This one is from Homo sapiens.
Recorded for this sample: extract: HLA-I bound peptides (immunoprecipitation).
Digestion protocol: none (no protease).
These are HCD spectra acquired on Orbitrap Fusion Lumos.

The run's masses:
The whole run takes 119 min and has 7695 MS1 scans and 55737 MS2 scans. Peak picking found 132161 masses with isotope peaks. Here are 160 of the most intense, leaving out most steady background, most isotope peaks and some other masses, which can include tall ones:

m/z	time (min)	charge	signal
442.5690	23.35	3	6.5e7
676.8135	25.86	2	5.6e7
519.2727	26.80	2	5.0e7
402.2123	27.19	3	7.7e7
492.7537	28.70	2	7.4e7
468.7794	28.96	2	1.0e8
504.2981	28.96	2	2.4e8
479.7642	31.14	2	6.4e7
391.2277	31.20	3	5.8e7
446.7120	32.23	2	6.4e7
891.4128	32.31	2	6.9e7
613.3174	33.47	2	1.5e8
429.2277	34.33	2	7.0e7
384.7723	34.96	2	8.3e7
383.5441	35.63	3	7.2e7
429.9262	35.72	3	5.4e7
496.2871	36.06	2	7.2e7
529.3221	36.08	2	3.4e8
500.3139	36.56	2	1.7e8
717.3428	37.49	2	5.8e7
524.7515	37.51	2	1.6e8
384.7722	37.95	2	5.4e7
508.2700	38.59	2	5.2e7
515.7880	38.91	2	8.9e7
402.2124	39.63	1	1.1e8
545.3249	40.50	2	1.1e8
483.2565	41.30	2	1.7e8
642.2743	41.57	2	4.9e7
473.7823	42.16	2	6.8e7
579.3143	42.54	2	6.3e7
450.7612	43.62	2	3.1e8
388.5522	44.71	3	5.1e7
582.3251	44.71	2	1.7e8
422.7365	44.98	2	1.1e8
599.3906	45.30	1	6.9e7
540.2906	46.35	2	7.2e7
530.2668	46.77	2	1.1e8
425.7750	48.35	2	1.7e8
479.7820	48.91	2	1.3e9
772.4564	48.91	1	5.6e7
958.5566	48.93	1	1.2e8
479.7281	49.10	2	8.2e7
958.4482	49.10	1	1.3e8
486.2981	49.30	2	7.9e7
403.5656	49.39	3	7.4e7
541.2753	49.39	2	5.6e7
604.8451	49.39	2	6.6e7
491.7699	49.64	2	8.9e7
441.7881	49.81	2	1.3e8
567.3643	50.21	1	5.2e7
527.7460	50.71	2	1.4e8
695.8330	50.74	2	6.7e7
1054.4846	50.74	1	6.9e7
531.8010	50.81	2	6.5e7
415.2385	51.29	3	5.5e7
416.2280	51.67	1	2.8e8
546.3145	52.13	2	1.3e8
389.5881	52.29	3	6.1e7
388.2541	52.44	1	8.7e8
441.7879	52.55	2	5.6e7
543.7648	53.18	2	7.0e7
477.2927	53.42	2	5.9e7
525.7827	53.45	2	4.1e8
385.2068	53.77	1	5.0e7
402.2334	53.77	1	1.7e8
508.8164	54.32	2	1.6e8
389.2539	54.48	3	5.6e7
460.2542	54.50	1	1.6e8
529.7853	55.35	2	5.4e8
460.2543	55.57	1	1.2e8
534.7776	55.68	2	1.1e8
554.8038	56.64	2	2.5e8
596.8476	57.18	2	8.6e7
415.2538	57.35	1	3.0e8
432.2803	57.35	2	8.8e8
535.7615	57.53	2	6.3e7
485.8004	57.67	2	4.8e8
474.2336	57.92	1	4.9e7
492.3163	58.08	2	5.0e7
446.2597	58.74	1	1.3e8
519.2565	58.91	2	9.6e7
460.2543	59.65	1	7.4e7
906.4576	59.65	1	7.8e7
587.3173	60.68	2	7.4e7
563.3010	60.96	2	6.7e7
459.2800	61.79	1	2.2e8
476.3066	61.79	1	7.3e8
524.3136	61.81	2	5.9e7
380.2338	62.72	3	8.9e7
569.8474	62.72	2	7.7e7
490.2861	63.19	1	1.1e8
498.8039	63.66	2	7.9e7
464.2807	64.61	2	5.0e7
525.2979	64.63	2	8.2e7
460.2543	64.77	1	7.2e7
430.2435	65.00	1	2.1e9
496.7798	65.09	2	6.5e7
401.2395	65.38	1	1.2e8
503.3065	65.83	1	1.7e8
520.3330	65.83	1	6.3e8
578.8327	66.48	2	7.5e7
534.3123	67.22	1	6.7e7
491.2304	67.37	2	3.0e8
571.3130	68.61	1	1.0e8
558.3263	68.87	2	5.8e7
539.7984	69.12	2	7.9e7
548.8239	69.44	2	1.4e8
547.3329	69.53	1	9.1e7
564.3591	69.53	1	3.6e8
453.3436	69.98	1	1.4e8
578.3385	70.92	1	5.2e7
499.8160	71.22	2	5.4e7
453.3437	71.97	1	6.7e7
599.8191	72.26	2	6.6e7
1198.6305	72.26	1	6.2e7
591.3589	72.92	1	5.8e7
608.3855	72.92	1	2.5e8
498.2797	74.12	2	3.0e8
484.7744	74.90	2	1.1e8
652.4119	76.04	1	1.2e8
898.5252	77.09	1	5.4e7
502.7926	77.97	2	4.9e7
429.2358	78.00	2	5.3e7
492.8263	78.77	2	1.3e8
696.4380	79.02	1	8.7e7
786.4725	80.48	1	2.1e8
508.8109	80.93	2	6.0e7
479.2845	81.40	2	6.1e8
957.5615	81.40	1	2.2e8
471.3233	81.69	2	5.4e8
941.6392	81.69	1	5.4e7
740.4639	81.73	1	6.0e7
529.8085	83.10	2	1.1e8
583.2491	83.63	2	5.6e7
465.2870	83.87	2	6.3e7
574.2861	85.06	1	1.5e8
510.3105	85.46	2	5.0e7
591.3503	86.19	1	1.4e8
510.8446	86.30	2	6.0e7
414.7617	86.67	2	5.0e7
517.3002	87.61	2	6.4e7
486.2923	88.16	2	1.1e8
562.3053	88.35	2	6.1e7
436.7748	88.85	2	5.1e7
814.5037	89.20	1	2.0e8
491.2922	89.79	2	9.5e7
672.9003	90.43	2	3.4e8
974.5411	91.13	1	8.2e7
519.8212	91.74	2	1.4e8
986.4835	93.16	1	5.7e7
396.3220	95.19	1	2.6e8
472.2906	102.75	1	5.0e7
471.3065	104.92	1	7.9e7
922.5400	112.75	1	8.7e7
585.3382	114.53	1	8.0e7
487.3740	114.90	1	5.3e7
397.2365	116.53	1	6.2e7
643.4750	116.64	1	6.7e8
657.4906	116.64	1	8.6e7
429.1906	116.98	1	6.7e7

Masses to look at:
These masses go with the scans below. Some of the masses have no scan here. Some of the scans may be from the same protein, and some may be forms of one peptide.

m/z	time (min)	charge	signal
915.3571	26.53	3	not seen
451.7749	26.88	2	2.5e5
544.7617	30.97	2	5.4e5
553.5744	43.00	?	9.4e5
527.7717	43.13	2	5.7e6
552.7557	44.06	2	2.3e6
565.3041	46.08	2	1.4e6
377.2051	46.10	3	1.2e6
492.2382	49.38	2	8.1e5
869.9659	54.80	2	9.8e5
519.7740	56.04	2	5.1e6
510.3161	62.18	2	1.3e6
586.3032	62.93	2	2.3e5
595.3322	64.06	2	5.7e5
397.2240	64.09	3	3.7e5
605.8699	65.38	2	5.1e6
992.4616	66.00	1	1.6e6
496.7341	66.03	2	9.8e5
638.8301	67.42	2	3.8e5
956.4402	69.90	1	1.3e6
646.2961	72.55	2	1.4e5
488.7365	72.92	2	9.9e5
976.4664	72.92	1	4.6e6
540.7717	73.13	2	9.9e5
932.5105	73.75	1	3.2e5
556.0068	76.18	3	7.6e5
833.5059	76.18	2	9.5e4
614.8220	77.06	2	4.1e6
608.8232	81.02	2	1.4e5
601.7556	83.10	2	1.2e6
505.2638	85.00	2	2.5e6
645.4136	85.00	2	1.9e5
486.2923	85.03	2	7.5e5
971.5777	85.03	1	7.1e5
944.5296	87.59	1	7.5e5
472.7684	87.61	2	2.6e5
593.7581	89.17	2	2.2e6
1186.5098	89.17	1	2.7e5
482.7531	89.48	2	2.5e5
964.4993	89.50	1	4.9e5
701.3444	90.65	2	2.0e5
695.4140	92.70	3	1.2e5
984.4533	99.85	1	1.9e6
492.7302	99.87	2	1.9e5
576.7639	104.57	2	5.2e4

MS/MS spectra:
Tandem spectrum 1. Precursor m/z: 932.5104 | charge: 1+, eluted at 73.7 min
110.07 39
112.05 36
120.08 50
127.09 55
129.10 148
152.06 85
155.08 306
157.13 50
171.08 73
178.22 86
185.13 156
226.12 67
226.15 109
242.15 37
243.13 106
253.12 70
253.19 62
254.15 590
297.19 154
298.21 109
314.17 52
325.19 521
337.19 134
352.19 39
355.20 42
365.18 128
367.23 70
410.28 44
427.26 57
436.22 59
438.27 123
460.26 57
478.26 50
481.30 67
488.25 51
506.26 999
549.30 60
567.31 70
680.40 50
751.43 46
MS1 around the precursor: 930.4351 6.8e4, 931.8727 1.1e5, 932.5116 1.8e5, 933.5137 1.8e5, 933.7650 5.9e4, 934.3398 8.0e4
Peak assignments:
157.13 → a2
185.13 → b2
253.12 → y2
254.15 → internal PGV
298.21 → b3
314.17 → internal ALE
325.19 → internal PGVA
352.19 → y3
427.26 → b4
506.26 → y5
680.40 → b7
751.43 → b8
Candidate sequences: {"LALEPGVAY": "near certain, 99%"}

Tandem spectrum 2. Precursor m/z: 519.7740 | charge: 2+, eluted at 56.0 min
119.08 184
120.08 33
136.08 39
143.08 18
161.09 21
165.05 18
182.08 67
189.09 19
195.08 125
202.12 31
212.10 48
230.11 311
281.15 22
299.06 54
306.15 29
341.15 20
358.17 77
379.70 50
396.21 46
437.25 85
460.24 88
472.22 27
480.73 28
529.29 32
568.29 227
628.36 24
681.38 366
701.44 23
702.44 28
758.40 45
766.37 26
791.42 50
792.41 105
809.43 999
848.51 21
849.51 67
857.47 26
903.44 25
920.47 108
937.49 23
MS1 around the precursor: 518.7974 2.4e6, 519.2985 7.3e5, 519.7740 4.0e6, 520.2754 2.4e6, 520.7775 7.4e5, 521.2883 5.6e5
Peak assignments:
136.08 → Imm-Y
182.08 → y1
202.12 → a2
212.10 → b2-H2O
230.11 → b2
281.15 → y2
341.15 → b3-NH3
358.17 → b3
379.70 → b6^2
437.25 → y3
529.29 → internal QLMR
568.29 → y4
681.38 → y5
758.40 → b6
792.41 → y6-NH3
809.43 → y6
857.47 → b7
920.47 → y7-NH3
937.49 → y7
Candidate sequences: {"TQQLMRVY": "near certain, 99%"}

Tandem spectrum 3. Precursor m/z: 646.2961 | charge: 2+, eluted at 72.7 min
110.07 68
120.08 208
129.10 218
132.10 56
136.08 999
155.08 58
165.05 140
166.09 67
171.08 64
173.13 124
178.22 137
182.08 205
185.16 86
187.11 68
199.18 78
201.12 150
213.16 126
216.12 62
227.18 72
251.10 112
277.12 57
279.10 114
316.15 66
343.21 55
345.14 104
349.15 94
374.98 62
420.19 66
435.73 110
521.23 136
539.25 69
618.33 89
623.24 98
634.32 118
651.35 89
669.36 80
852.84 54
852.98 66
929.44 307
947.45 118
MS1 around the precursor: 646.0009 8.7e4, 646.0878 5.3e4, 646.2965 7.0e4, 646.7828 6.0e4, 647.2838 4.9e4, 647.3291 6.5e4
Peak assignments:
136.08 → Imm-Y
182.08 → y1
251.10 → internal YD-CO
279.10 → internal YD
345.14 → y2
539.25 → b6-NH3
623.24 → y4
651.35 → b7-H2O
669.36 → b7
929.44 → b9-H2O
947.45 → b9
Candidate sequences: {"QPASATLYDYY": "very likely, 90%"}

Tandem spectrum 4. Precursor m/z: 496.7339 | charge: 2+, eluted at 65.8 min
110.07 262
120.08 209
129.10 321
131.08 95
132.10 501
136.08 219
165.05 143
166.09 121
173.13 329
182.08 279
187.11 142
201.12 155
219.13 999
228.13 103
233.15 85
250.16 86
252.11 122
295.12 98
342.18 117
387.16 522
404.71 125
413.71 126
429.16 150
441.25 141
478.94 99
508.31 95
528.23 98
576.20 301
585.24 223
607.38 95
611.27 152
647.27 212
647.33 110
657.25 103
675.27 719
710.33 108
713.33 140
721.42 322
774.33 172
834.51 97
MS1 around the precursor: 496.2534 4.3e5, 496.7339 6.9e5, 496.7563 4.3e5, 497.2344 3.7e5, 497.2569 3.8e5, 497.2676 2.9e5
Peak assignments:
132.10 → y1
201.12 → y2-H2O
219.13 → y2
429.16 → internal PSED
528.23 → internal PSEDV
576.20 → b5
611.27 → b6-CH4SO
647.27 → a6
657.25 → b6-H2O
675.27 → b6
710.33 → b7-CH4SO
774.33 → b7
Candidate sequences: {"M[Oxidation]PSEDVVSL": "near certain, 99%"}

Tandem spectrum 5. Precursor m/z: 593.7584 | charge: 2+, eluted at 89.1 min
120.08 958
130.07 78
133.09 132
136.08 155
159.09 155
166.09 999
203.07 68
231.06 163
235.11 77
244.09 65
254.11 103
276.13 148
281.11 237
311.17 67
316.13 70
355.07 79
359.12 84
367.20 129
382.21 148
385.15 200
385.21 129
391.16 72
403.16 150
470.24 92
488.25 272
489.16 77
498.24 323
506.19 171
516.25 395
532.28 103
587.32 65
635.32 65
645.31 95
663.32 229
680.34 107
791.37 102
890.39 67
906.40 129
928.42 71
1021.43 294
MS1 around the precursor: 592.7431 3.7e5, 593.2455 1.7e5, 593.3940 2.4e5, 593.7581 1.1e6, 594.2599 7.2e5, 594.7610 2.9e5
Peak assignments:
120.08 → Imm-F
166.09 → y1
203.07 → internal DD-CO
231.06 → internal DD
244.09 → internal QD
276.13 → internal FQ
281.11 → y2
316.13 → b3
359.12 → internal QDD
385.15 → b4-H2O
385.21 → internal PSSI
391.16 → internal FQD
403.16 → b4
488.25 → a5
498.24 → b5-H2O
506.19 → y4-H2O
516.25 → b5
532.28 → internal PSSIF
635.32 → a6
645.31 → b6-H2O
663.32 → b6
791.37 → b7
906.40 → b8
1021.43 → b9
Candidate sequences: {"MPSSIFQDDF": "very likely, 95%"}

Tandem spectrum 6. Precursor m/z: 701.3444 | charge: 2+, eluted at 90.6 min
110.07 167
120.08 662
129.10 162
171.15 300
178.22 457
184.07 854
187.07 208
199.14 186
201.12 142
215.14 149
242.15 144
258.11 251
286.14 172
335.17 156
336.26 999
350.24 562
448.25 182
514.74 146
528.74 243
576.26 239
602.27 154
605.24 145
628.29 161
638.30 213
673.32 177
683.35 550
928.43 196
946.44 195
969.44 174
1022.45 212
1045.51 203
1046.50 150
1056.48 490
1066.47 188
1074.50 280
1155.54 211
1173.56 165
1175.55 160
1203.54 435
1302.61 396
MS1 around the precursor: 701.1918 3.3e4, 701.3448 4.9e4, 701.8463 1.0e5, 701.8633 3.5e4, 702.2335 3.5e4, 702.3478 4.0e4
Peak assignments: none
Candidate sequences: not identified

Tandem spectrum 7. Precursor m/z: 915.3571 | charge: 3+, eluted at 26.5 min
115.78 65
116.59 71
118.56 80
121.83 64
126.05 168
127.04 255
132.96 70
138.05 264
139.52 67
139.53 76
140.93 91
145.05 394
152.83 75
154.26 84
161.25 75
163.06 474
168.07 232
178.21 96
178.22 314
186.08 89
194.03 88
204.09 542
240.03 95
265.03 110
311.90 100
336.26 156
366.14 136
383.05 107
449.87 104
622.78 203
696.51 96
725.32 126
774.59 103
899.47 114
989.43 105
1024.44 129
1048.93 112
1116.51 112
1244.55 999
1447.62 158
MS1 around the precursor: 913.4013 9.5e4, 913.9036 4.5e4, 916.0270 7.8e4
Peak assignments: none
Candidate sequences: no confident match

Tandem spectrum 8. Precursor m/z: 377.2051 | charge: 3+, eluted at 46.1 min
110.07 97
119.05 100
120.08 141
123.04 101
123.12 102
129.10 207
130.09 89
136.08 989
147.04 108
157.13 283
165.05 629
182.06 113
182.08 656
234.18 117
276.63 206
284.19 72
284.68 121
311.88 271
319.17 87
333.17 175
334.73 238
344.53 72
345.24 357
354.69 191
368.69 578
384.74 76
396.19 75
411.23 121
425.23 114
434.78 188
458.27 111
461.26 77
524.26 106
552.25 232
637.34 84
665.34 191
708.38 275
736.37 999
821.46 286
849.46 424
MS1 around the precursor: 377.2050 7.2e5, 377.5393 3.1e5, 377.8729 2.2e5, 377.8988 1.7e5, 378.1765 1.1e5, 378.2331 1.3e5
Peak assignments:
110.07 → Imm-H
136.08 → Imm-Y
157.13 → a2
182.08 → y1
368.69 → b6^2
425.23 → b7^2
552.25 → internal HREE
708.38 → a6
736.37 → b6
821.46 → a7
849.46 → b7
Candidate sequences: {"AIHREELVY": "very likely, 90%"}

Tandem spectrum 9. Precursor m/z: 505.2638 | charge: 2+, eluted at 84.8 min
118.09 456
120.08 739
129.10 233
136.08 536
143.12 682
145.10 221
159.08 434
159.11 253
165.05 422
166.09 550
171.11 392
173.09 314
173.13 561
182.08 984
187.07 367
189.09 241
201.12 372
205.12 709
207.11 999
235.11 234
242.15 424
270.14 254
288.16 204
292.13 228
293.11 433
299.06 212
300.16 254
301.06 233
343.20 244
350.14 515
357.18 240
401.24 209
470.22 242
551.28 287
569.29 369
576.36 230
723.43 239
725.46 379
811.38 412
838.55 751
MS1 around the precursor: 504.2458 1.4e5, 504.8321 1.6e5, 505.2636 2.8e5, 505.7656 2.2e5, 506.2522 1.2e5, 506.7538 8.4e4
Peak assignments:
118.09 → y1
120.08 → Imm-F
205.12 → y2
207.11 → a2
235.11 → b2
288.16 → y3-H2O
343.20 → internal QLT
350.14 → b3
357.18 → internal DIQ
401.24 → y4-H2O
Candidate sequences: {"SFDIQLTSV": "likely, 70%", "DALSTVLQY": "long shot, 15%"}
More than one sequence is compatible with the scan.

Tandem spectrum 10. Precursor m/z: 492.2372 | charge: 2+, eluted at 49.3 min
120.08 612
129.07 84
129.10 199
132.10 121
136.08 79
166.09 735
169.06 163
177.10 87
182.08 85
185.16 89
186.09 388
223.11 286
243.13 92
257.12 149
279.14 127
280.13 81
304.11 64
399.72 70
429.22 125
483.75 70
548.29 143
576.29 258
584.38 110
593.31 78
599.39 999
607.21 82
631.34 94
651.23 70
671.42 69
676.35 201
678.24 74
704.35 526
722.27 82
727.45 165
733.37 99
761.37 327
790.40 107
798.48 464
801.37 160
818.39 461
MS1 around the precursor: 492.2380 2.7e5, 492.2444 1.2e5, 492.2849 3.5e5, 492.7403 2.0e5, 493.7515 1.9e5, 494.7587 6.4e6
Peak assignments:
120.08 → Imm-F
166.09 → y1
186.09 → internal QG
223.11 → y2
280.13 → y3
429.22 → b4
548.29 → a5
576.29 → b5
676.35 → a6
704.35 → b6
733.37 → a7
761.37 → b7
790.40 → a8
801.37 → b8-NH3
818.39 → b8
Candidate sequences: {"RQGSFQGGF": "near certain, 99%"}

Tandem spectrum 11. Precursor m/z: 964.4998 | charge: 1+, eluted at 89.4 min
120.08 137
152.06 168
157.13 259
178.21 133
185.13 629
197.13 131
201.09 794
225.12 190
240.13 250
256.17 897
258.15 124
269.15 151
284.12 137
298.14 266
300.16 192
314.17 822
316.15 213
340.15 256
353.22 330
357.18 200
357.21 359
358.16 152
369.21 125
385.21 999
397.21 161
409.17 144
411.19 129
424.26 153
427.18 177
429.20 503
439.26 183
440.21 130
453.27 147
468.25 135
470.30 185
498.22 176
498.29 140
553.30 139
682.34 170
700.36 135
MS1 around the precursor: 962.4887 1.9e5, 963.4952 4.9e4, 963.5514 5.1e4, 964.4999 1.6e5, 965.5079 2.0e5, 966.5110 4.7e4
Peak assignments:
120.08 → Imm-F
157.13 → a2
185.13 → b2
256.17 → b3
298.14 → internal LDS-H2O
314.17 → internal LAE
316.15 → internal LDS
340.15 → internal ELD-H2O
357.21 → a4
358.16 → internal ELD
385.21 → b4
429.20 → internal AELD
470.30 → a5
498.29 → b5
682.34 → b7-H2O
700.36 → b7
Candidate sequences: {"ALAELDSVF": "very likely, 90%"}

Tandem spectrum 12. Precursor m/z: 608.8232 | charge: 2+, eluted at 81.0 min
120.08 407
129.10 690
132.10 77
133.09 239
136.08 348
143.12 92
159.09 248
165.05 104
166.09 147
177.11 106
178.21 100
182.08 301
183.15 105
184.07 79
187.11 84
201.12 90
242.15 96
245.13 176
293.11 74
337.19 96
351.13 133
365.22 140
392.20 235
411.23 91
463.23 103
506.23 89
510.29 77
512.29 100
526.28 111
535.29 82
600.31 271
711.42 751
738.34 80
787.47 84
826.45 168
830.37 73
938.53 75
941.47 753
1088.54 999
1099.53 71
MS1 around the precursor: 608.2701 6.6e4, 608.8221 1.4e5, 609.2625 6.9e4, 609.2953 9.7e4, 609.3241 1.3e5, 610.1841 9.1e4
Peak assignments:
120.08 → Imm-F
136.08 → Imm-Y
166.09 → y1
506.23 → b4
526.28 → b8^2
600.31 → parent-NH3^2
711.42 → y5
826.45 → y6
941.47 → y7
1088.54 → y8
Candidate sequences: {"KFDDIRIYF": "near certain, 99%"}

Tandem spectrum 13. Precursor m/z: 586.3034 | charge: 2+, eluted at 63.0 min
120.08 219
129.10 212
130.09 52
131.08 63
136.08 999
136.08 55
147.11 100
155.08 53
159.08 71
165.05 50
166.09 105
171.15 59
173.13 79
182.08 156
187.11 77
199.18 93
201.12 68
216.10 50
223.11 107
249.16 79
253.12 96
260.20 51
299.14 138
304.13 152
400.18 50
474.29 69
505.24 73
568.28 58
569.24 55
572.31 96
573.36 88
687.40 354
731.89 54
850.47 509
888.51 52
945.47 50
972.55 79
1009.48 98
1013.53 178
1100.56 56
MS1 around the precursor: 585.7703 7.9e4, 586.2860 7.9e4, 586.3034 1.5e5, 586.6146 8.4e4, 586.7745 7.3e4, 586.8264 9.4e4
Peak assignments:
129.10 → y1-H2O
130.09 → y1-NH3
131.08 → a2
136.08 → Imm-Y
147.11 → y1
159.08 → b2
260.20 → y2
304.13 → b3-H2O
474.29 → y4
573.36 → y5
687.40 → y6
850.47 → y7
1013.53 → y8
1100.56 → y9
Candidate sequences: {"ASYYNVDVLK": "near certain, 99%"}

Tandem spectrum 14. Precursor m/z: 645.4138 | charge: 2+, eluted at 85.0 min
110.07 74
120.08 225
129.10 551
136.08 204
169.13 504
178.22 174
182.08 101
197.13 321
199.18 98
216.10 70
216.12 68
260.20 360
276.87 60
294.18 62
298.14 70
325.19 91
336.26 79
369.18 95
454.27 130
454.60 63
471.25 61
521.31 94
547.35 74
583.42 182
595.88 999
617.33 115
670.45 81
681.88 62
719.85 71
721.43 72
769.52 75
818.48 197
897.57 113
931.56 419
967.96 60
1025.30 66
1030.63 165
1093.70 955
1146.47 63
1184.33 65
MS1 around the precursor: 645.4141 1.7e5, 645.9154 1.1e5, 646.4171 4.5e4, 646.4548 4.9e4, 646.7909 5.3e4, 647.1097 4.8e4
Peak assignments:
169.13 → a2
197.13 → b2
260.20 → y2
294.18 → b3
325.19 → internal PVQ
521.31 → b5
547.35 → y10^2
583.42 → y5
595.88 → y11^2
670.45 → y6
769.52 → y7
897.57 → y8
1030.63 → b10
1093.70 → y10
Candidate sequences: {"VPPVQVSPLIKL": "near certain, 99%"}

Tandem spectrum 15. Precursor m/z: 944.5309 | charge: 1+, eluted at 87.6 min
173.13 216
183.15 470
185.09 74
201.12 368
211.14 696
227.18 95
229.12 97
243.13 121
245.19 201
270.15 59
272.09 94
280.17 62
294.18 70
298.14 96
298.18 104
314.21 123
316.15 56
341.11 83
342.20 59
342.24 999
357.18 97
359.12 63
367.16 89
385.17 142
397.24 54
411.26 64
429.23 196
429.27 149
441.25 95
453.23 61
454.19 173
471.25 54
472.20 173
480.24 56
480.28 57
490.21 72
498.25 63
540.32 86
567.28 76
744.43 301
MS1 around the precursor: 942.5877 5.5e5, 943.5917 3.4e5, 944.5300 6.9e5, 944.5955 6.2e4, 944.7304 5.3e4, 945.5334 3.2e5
Peak assignments:
173.13 → a2
183.15 → internal PL-CO
185.09 → internal SP
201.12 → b2
211.14 → internal PL
227.18 → y2-H2O
229.12 → internal ID
245.19 → y2
280.17 → internal SPL-H2O
298.14 → internal IDS-H2O
298.18 → internal SPL
314.21 → b3
316.15 → internal IDS
342.20 → internal LID
342.24 → y3
411.26 → y4-H2O
429.23 → b4
429.27 → y4
498.25 → b5-H2O
Candidate sequences: {"SLIDSSPLL": "near certain, 99%"}

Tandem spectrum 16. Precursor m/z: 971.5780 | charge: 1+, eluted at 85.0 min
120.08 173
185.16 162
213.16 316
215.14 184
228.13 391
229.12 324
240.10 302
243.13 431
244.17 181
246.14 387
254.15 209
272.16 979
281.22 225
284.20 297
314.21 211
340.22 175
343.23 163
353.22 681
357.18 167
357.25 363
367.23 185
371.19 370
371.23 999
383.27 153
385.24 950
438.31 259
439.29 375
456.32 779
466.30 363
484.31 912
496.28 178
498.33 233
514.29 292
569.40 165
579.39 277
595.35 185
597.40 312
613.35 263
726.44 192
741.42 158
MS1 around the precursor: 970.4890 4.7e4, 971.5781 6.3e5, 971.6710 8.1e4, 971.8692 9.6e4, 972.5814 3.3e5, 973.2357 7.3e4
Peak assignments:
185.16 → a2
213.16 → b2
228.13 → y2-H2O
246.14 → y2
254.15 → internal LTG-H2O
272.16 → internal LTG
284.20 → internal GIL
314.21 → b3
343.23 → a4
353.22 → b4-H2O
357.18 → y3-H2O
371.19 → internal LEQ
371.23 → b4
385.24 → internal LTGI
456.32 → a5
466.30 → b5-H2O
484.31 → b5
569.40 → a6
579.39 → b6-H2O
597.40 → b6
726.44 → b7
741.42 → y7-H2O
Candidate sequences: {"VLTGILEQV": "near certain, 98%"}

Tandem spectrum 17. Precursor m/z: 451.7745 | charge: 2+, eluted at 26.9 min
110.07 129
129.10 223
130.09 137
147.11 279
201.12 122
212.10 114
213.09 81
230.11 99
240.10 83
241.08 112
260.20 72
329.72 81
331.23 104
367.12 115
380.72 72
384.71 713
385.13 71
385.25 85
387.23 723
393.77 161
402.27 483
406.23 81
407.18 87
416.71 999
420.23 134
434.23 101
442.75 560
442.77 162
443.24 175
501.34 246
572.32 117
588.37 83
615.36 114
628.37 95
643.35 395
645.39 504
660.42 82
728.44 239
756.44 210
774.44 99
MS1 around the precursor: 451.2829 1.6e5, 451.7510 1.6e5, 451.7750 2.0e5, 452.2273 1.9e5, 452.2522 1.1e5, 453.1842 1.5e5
Peak assignments:
129.10 → y1-H2O
130.09 → y1-NH3
147.11 → y1
260.20 → y2
331.23 → y3
385.25 → y4-NH3
402.27 → y4
442.77 → parent-H2O^2
501.34 → y5
572.32 → b6
588.37 → y6
615.36 → a7
643.35 → b7
728.44 → a8
756.44 → b8
Candidate sequences: {"RGTSVAAIK": "near certain, 99%"}

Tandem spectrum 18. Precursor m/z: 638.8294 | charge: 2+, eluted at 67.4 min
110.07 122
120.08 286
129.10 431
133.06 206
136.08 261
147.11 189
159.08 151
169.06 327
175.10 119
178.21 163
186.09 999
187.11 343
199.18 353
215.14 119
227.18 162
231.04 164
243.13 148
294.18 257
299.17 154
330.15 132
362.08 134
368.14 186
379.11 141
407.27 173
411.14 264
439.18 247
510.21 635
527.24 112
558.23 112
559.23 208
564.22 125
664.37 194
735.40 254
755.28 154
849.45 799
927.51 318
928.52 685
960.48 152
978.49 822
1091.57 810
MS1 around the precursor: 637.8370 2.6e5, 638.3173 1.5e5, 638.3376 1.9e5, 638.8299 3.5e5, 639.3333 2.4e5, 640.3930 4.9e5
Peak assignments:
120.08 → Imm-F
129.10 → y1-H2O
147.11 → y1
169.06 → b2-NH3
186.09 → b2
215.14 → internal LE-CO
243.13 → internal LE
294.18 → y2
299.17 → b3
407.27 → y3
664.37 → y5
735.40 → y6
849.45 → y7
960.48 → y8-H2O
978.49 → y8
1091.57 → y9
Candidate sequences: {"GQLENAEQLFK": "near certain, 99%"}

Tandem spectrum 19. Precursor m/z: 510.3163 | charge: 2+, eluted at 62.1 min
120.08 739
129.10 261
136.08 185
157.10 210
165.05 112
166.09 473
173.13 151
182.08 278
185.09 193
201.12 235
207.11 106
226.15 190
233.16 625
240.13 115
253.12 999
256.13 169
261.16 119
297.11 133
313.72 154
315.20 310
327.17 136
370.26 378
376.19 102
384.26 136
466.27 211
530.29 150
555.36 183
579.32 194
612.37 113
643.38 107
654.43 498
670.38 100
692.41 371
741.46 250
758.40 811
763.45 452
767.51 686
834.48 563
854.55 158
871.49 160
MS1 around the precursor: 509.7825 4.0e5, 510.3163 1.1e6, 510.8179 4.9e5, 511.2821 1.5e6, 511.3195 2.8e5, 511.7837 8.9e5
Peak assignments:
120.08 → Imm-F
166.09 → y1
240.13 → b2-NH3
253.12 → y2
384.26 → b7^2
555.36 → b5
654.43 → b6
767.51 → b7
854.55 → b8
Candidate sequences: {"KQKGIVISF": "near certain, 99%"}

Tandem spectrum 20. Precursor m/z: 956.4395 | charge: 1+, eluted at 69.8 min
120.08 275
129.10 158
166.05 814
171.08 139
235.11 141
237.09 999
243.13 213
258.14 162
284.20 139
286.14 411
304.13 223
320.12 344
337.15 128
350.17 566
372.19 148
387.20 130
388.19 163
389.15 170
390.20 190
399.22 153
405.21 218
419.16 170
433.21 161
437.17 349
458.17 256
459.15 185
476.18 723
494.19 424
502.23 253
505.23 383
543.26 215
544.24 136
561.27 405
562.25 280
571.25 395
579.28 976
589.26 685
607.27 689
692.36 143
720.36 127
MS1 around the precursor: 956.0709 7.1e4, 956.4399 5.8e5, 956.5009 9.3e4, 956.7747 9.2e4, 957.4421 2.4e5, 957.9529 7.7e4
Peak assignments:
120.08 → Imm-F
166.05 → y1
235.11 → internal SF
237.09 → y2
284.20 → internal GII
286.14 → internal DGI
320.12 → internal FDG
350.17 → y3
399.22 → internal DGII
419.16 → b4-H2O
433.21 → internal FDGI
437.17 → b4
476.18 → b5-H2O
494.19 → b5
579.28 → a6
589.26 → b6-H2O
607.27 → b6
692.36 → a7
720.36 → b7
Candidate sequences: {"SSFDGIIAM[Oxidation]": "near certain, 99%"}

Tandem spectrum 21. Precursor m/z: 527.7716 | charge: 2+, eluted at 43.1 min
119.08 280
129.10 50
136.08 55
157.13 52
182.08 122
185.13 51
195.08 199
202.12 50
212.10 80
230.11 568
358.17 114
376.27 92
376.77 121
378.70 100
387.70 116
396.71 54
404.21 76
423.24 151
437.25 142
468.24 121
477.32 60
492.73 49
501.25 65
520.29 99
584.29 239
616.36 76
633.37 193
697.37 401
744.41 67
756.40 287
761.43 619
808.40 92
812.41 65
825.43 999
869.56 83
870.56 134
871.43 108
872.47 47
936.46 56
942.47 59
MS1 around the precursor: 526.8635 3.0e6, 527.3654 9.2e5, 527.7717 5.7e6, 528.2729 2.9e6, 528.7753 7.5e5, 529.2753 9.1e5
Relative to scan 2, the neutral mass is about 16.00 Da heavier. Recurring here: that scan's b2, b3, y1 and y3. Shifted by that mass, divided by the ion's charge: scan 2's b6^2 to 387.70, y4 to 584.29, y5 to 697.37, y6 to 825.43.
Peak assignments:
136.08 → Imm-Y
182.08 → y1
202.12 → a2
212.10 → b2-H2O
230.11 → b2
358.17 → b3
387.70 → b6^2
437.25 → y3
520.29 → y4-CH4SO
584.29 → y4
633.37 → y5-CH4SO
697.37 → y5
761.43 → y6-CH4SO
808.40 → y6-NH3
825.43 → y6
936.46 → y7-NH3
Candidate sequences: {"TQQLM[Oxidation]RVY": "near certain, 99%"}

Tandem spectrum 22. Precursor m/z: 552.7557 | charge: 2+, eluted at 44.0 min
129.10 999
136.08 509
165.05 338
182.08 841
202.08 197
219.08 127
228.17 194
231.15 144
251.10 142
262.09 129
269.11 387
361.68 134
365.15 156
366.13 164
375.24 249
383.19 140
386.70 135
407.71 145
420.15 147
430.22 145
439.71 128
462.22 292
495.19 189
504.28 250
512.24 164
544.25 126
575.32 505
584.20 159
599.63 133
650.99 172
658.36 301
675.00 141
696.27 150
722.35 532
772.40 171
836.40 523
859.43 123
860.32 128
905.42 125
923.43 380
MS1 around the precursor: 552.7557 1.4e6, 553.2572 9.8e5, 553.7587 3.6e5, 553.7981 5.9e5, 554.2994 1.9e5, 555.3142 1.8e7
Peak assignments:
136.08 → Imm-Y
182.08 → y1
202.08 → internal NS
219.08 → internal AM[Oxidation]
228.17 → b2
251.10 → y2-H2O
262.09 → internal M[Oxidation]N
269.11 → y2
361.68 → b6^2
365.15 → y3-H2O
366.13 → y3-NH3
375.24 → b3
420.15 → internal AM[Oxidation]NS
462.22 → b8^2
495.19 → internal FEAM[Oxidation]
504.28 → b4
544.25 → parent-NH3^2
575.32 → b5
584.20 → y5-NH3
658.36 → b6-CH4SO
722.35 → b6
772.40 → b7-CH4SO
836.40 → b7
859.43 → b8-CH4SO
860.32 → y7-NH3
905.42 → b8-H2O
923.43 → b8
Candidate sequences: {"KVFEAM[Oxidation]NSY": "near certain, 99%"}

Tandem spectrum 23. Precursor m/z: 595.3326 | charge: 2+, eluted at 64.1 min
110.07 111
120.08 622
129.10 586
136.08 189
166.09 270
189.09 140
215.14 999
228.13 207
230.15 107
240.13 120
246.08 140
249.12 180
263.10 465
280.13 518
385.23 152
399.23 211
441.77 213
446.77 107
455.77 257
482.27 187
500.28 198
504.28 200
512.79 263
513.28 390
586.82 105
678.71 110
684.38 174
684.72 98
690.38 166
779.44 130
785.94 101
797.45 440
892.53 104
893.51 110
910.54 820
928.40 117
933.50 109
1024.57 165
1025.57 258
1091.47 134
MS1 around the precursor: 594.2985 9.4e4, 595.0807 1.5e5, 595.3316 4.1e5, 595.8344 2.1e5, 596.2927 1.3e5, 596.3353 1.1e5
Peak assignments:
120.08 → Imm-F
166.09 → y1
228.13 → internal LN
240.13 → b2-NH3
263.10 → y2-NH3
280.13 → y2
399.23 → b7^2
446.77 → b8-H2O^2
455.77 → b8^2
482.27 → b4-H2O
500.28 → b4
504.28 → b9-NH3^2
512.79 → b9^2
586.82 → parent-NH3^2
690.38 → y6
779.44 → b7-H2O
797.45 → b7
892.53 → b8-H2O
893.51 → b8-NH3
910.54 → b8
933.50 → y8
1024.57 → b9
Candidate sequences: {"KQKDPSLLNF": "near certain, 99%"}

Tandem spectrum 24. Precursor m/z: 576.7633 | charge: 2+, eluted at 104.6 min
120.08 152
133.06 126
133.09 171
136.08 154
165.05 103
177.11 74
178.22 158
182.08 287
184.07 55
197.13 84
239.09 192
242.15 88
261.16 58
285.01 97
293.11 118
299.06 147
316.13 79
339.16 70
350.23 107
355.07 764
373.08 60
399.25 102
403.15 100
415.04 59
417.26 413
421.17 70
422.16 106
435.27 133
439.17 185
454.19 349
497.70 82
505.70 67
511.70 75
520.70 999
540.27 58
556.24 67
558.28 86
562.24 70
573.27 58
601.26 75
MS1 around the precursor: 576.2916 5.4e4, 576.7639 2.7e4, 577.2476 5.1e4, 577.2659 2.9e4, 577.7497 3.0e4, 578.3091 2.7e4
Peak assignments:
120.08 → Imm-F
136.08 → Imm-Y
182.08 → y1
197.13 → a2
293.11 → y2-H2O
339.16 → b3
421.17 → y3-H2O
454.19 → b4
573.27 → a5
601.26 → b5
Candidate sequences: {"[Gln->pyro-Glu]-QLNDFLQEY": "near certain, 99%"}

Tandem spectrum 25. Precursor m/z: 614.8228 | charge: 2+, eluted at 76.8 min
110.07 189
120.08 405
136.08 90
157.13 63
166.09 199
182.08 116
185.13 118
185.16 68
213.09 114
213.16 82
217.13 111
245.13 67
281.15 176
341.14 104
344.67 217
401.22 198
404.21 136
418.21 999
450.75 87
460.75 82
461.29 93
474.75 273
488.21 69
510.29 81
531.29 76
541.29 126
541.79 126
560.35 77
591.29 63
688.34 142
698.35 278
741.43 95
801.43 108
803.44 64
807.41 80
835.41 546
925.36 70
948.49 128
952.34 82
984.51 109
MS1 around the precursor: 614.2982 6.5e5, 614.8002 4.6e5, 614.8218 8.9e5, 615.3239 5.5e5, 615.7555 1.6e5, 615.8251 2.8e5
Peak assignments:
110.07 → Imm-H
120.08 → Imm-F
136.08 → Imm-Y
182.08 → y1
185.16 → internal IV-CO
213.09 → internal PD
213.16 → internal IV
217.13 → a2
245.13 → b2
281.15 → y2
341.14 → internal PDQ
418.21 → b7^2
461.29 → internal PIHI
474.75 → b8^2
488.21 → b4
531.29 → y4
541.29 → y9^2
541.79 → y9^2 M+1
560.35 → internal PIHIV
688.34 → internal PDQPIH
698.35 → b6
741.43 → y6
807.41 → a7
835.41 → b7
948.49 → b8
984.51 → y8
Candidate sequences: {"FPDQPIHIVY": "near certain, 99%"}

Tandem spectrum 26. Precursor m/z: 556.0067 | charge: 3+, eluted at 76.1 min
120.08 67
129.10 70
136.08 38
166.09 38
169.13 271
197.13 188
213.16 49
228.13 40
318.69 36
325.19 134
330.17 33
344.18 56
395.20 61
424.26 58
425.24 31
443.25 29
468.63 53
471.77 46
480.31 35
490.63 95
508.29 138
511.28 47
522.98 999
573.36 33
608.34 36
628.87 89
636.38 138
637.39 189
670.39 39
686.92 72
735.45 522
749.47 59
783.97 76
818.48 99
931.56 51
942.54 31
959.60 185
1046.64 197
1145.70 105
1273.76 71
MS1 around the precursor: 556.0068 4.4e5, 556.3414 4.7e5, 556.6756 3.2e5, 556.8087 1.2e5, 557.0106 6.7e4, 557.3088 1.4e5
Against scan 14, the neutral mass is about 376.19 Da heavier. The peaks in common include that scan's b2. Shifted by that mass: scan 14's y2 to 636.38 (y5 here), y5 to 959.60 (y8 here), y6 to 1046.64 (y9 here), y7 to 1145.70 (y10 here), y8 to 1273.76 (y11 here).
Peak assignments:
136.08 → Imm-Y
169.13 → a2
197.13 → b2
228.13 → internal VQ
318.69 → y5^2
325.19 → internal PVQ
395.20 → y3
424.26 → internal PVQV
480.31 → y8^2
490.63 → y13^3
508.29 → y4
511.28 → internal PVQVS
522.98 → y14^3
573.36 → y10^2
608.34 → internal PPVQVS
628.87 → y11-NH3^2
636.38 → y5
637.39 → y11^2
686.92 → y12^2
735.45 → y13^2
749.47 → y6
783.97 → y14^2
959.60 → y8
1046.64 → y9
1145.70 → y10
1273.76 → y11
Candidate sequences: {"VPPVQVSPLIKLGRY": "near certain, 99%"}

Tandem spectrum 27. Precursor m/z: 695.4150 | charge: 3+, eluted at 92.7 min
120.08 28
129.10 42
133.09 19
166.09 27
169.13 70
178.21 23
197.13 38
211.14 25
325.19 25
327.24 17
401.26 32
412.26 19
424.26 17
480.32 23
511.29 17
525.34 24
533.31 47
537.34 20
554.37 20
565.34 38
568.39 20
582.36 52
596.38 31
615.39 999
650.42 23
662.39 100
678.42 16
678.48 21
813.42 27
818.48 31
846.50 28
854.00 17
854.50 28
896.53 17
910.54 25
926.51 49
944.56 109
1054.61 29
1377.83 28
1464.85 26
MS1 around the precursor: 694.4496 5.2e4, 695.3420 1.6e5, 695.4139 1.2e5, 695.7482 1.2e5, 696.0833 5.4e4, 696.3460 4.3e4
Relative to scan 26, this peptide measures about 418.22 Da heavier. Recurring here: scan 26's b2. Shifted by that mass: scan 26's y3 to 813.42 (y7 here), y4 to 926.51 (y8 here), y5 to 1054.61 (y9 here), y8 to 1377.83 (y12 here), y9 to 1464.85 (y13 here).
Peak assignments:
120.08 → Imm-F
166.09 → y1
169.13 → a2
197.13 → b2
325.19 → internal PVQ
424.26 → internal PVQV
511.29 → internal PVQVS
662.39 → y18^3
813.42 → y7
846.50 → y15^2
926.51 → y8
944.56 → y17^2
1054.61 → y9
1377.83 → y12
1464.85 → y13
Candidate sequences: {"VPPVQVSPLIKLGRYSALF": "very likely, 90%"}

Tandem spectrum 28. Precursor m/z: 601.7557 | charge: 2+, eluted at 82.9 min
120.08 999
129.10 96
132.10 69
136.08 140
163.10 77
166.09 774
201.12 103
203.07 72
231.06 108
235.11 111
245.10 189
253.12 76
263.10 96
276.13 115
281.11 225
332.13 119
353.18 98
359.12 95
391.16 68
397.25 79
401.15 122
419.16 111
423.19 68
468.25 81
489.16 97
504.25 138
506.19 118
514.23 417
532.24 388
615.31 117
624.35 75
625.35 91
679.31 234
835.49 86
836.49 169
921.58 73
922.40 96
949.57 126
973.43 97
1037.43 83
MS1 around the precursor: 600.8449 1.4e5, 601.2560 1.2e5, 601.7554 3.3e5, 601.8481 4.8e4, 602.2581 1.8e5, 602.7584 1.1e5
Relative to scan 5, the neutral mass is about 15.99 Da heavier. Recurring here: scan 5's y1 and y2. Moved by the same mass: that scan's b3 to 332.13, b4 to 419.16, b5 to 532.24, b6 to 679.31, b8 to 922.40.
Peak assignments:
120.08 → Imm-F
166.09 → y1
201.12 → internal SI
203.07 → internal DD-CO
231.06 → internal DD
245.10 → b2
263.10 → y2-H2O
276.13 → internal FQ
281.11 → y2
332.13 → b3
359.12 → internal QDD
391.16 → a4
401.15 → b4-H2O
419.16 → b4
468.25 → b5-CH4SO
504.25 → a5
506.19 → y4-H2O
514.23 → b5-H2O
532.24 → b5
615.31 → b6-CH4SO
679.31 → b6
922.40 → b8
973.43 → b9-CH4SO
1037.43 → b9
Candidate sequences: {"M[Oxidation]PSSIFQDDF": "near certain, 99%"}

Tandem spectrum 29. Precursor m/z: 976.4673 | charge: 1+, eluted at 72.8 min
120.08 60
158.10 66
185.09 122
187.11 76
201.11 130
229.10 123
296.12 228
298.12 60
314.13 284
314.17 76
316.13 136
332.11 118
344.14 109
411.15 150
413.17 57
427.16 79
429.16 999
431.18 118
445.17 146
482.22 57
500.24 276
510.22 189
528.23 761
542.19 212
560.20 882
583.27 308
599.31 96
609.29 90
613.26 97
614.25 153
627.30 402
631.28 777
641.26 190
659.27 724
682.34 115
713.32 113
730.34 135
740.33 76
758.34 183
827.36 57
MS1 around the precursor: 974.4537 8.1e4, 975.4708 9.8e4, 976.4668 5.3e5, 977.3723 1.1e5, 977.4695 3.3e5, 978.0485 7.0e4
Against scan 4, this peptide measures about 15.99 Da lighter. Moved by the same mass: scan 4's b5 to 560.20, b6 to 659.27, b7 to 758.34.
Peak assignments:
201.11 → a2
229.10 → b2
296.12 → internal PSE-H2O
314.13 → internal PSE
314.17 → internal DVV
316.13 → b3
332.11 → internal SED
344.14 → internal EDV
427.16 → b4-H2O
429.16 → internal PSED
431.18 → internal SEDV
445.17 → b4
528.23 → internal PSEDV
542.19 → b5-H2O
560.20 → b5
627.30 → internal PSEDVV
631.28 → a6
641.26 → b6-H2O
659.27 → b6
730.34 → a7
740.33 → b7-H2O
758.34 → b7
827.36 → b8-H2O
Candidate sequences: {"MPSEDVVSL": "near certain, 99%"}

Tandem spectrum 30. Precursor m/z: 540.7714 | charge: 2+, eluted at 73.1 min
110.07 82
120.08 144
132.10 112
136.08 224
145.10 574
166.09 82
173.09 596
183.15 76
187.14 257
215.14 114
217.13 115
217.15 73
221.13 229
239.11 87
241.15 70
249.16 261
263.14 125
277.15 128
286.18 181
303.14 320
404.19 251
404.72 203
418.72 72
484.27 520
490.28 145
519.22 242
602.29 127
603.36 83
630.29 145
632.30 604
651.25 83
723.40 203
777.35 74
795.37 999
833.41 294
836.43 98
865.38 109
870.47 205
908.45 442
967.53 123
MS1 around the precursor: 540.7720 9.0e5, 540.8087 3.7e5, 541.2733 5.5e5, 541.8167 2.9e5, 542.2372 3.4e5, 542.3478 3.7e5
Peak assignments:
110.07 → Imm-H
120.08 → Imm-F
136.08 → Imm-Y
145.10 → a2
166.09 → y1
173.09 → b2
239.11 → internal TH
249.16 → internal IY-CO
277.15 → internal IY
286.18 → b3
303.14 → y2
404.19 → y3
519.22 → y4
632.30 → y5
777.35 → y6-H2O
795.37 → y6
908.45 → y7
Candidate sequences: {"TAIYLDTHF": "near certain, 99%"}

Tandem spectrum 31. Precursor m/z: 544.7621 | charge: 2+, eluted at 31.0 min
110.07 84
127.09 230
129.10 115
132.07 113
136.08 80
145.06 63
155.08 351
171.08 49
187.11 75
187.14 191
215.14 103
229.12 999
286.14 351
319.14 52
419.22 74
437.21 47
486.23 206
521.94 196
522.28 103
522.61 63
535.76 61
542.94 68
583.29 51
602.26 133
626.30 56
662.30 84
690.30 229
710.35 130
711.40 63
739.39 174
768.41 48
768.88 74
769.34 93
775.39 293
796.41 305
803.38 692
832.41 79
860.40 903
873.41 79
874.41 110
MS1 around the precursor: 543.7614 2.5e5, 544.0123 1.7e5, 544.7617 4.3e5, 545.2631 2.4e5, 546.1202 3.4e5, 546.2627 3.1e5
Peak assignments: none
Candidate sequences: no peptide assigned

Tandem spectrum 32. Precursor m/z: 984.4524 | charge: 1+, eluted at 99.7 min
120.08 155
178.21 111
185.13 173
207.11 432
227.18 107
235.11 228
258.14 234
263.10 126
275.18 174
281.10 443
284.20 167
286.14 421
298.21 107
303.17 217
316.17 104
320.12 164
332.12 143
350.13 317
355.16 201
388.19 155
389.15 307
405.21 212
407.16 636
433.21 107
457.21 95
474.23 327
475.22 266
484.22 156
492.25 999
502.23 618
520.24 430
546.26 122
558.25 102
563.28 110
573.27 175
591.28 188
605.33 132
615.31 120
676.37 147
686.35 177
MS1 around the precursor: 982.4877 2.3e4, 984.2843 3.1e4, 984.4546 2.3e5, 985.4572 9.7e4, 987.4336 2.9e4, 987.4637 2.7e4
Peak assignments:
120.08 → Imm-F
185.13 → internal IA
207.11 → a2
227.18 → internal II
235.11 → b2
263.10 → internal FD
281.10 → y2
284.20 → internal GII
286.14 → internal DGI
298.21 → internal IIA
316.17 → internal IAM
320.12 → internal FDG
350.13 → b3
389.15 → b4-H2O
407.16 → b4
433.21 → internal FDGI
492.25 → a5
502.23 → b5-H2O
520.24 → b5
615.31 → b6-H2O
686.35 → b7-H2O
Candidate sequences: {"SFDGIIAMM": "near certain, 99%"}

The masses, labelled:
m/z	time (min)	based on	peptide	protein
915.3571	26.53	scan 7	unlabelled	-
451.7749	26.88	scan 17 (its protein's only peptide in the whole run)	RGTSVAAIK	H1-8 (rests on one peptide)
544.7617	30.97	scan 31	unlabelled	-
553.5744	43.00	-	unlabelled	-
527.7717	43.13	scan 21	TQQLM[Oxidation]RVY	EHD2 (or a close relative)
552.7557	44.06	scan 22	KVFEAM[Oxidation]NSY	C4A (or a close relative)
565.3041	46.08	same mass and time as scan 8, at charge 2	AIHREELVY	C4A (or a close relative)
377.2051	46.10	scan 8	AIHREELVY	C4A (or a close relative)
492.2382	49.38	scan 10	RQGSFQGGF	C4A (or a close relative)
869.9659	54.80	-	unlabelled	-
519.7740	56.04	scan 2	TQQLMRVY	EHD2 (or a close relative)
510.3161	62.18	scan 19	KQKGIVISF	PGM2
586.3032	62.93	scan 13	ASYYNVDVLK	FCHO2
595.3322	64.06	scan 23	KQKDPSLLNF	LBR
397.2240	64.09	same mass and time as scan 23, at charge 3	KQKDPSLLNF	LBR
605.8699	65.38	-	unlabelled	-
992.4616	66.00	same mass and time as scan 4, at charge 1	M[Oxidation]PSEDVVSL	VPS35
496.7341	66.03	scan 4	M[Oxidation]PSEDVVSL	VPS35
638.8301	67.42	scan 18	GQLENAEQLFK	TTC19
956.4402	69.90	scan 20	SSFDGIIAM[Oxidation]	SUPT4H1
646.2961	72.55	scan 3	QPASATLYDYY	C4A (or a close relative)
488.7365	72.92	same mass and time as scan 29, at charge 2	MPSEDVVSL	VPS35
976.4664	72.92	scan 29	MPSEDVVSL	VPS35
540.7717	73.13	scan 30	TAIYLDTHF	ZNFX1
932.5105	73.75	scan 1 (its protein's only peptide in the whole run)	LALEPGVAY	NOC2L (rests on one peptide)
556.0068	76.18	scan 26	VPPVQVSPLIKLGRY	ATP5ME
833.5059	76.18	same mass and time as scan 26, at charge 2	VPPVQVSPLIKLGRY	ATP5ME
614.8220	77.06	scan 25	FPDQPIHIVY	PDK4
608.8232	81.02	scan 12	KFDDIRIYF	ZNFX1
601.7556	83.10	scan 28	M[Oxidation]PSSIFQDDF	C4A (or a close relative)
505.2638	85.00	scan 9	SFDIQLTSV (uncertain)	VPS13A, if the peptide is right
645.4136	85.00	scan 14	VPPVQVSPLIKL	ATP5ME
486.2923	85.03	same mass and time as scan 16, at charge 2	VLTGILEQV	VPS35
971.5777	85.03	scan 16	VLTGILEQV	VPS35
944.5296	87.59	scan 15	SLIDSSPLL	PGM2
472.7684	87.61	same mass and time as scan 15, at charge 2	SLIDSSPLL	PGM2
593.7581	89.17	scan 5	MPSSIFQDDF	C4A (or a close relative)
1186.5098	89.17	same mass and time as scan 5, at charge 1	MPSSIFQDDF	C4A (or a close relative)
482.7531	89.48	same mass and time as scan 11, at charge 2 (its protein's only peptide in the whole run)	ALAELDSVF	AGFG1 (rests on one peptide)
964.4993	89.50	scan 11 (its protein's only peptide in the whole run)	ALAELDSVF	AGFG1 (rests on one peptide)
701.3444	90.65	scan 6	unlabelled	-
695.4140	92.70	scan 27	VPPVQVSPLIKLGRYSALF	ATP5ME
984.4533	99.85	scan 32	SFDGIIAMM	SUPT4H1
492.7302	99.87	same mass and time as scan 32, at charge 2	SFDGIIAMM	SUPT4H1
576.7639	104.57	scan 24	[Gln->pyro-Glu]-QLNDFLQEY	C4A (or a close relative)

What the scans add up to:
- Scans 3, 5, 8, 10, 22, 24 and 28: 6 peptides of Complement C4-A (C4A, P0C0L4). These scans cover residues 193-202, 623-631, 938-946, 1291-1299, 1550-1560 and 1729-1737 of its 1744 residues. Each could also come from a close relative.
- Scans 4, 16 and 29: 2 peptides of Vacuolar protein sorting-associated protein 35 (VPS35, Q96QK1). These scans cover residues 242-250 and 342-350 of its 796 residues.
- Scans 12 and 30: 2 peptides of NFX1-type zinc finger-containing protein 1 (ZNFX1, Q9P2E3). These scans cover residues 365-373 and 404-412 of its 1918 residues.
- Scans 14, 26 and 27: 3 peptides of ATP synthase F(0) complex subunit e, mitochondrial (ATP5ME, P56385). These scans cover residues 2-20 of its 69 residues.
- Scans 15 and 19: 2 peptides of Phosphopentomutase (PGM2, Q96G03). These scans cover residues 97-105 and 210-218 of its 612 residues.
- Scans 20 and 32: 2 peptides of Transcription elongation factor SPT4 (SUPT4H1, P63272). These scans cover residues 55-64 of its 117 residues.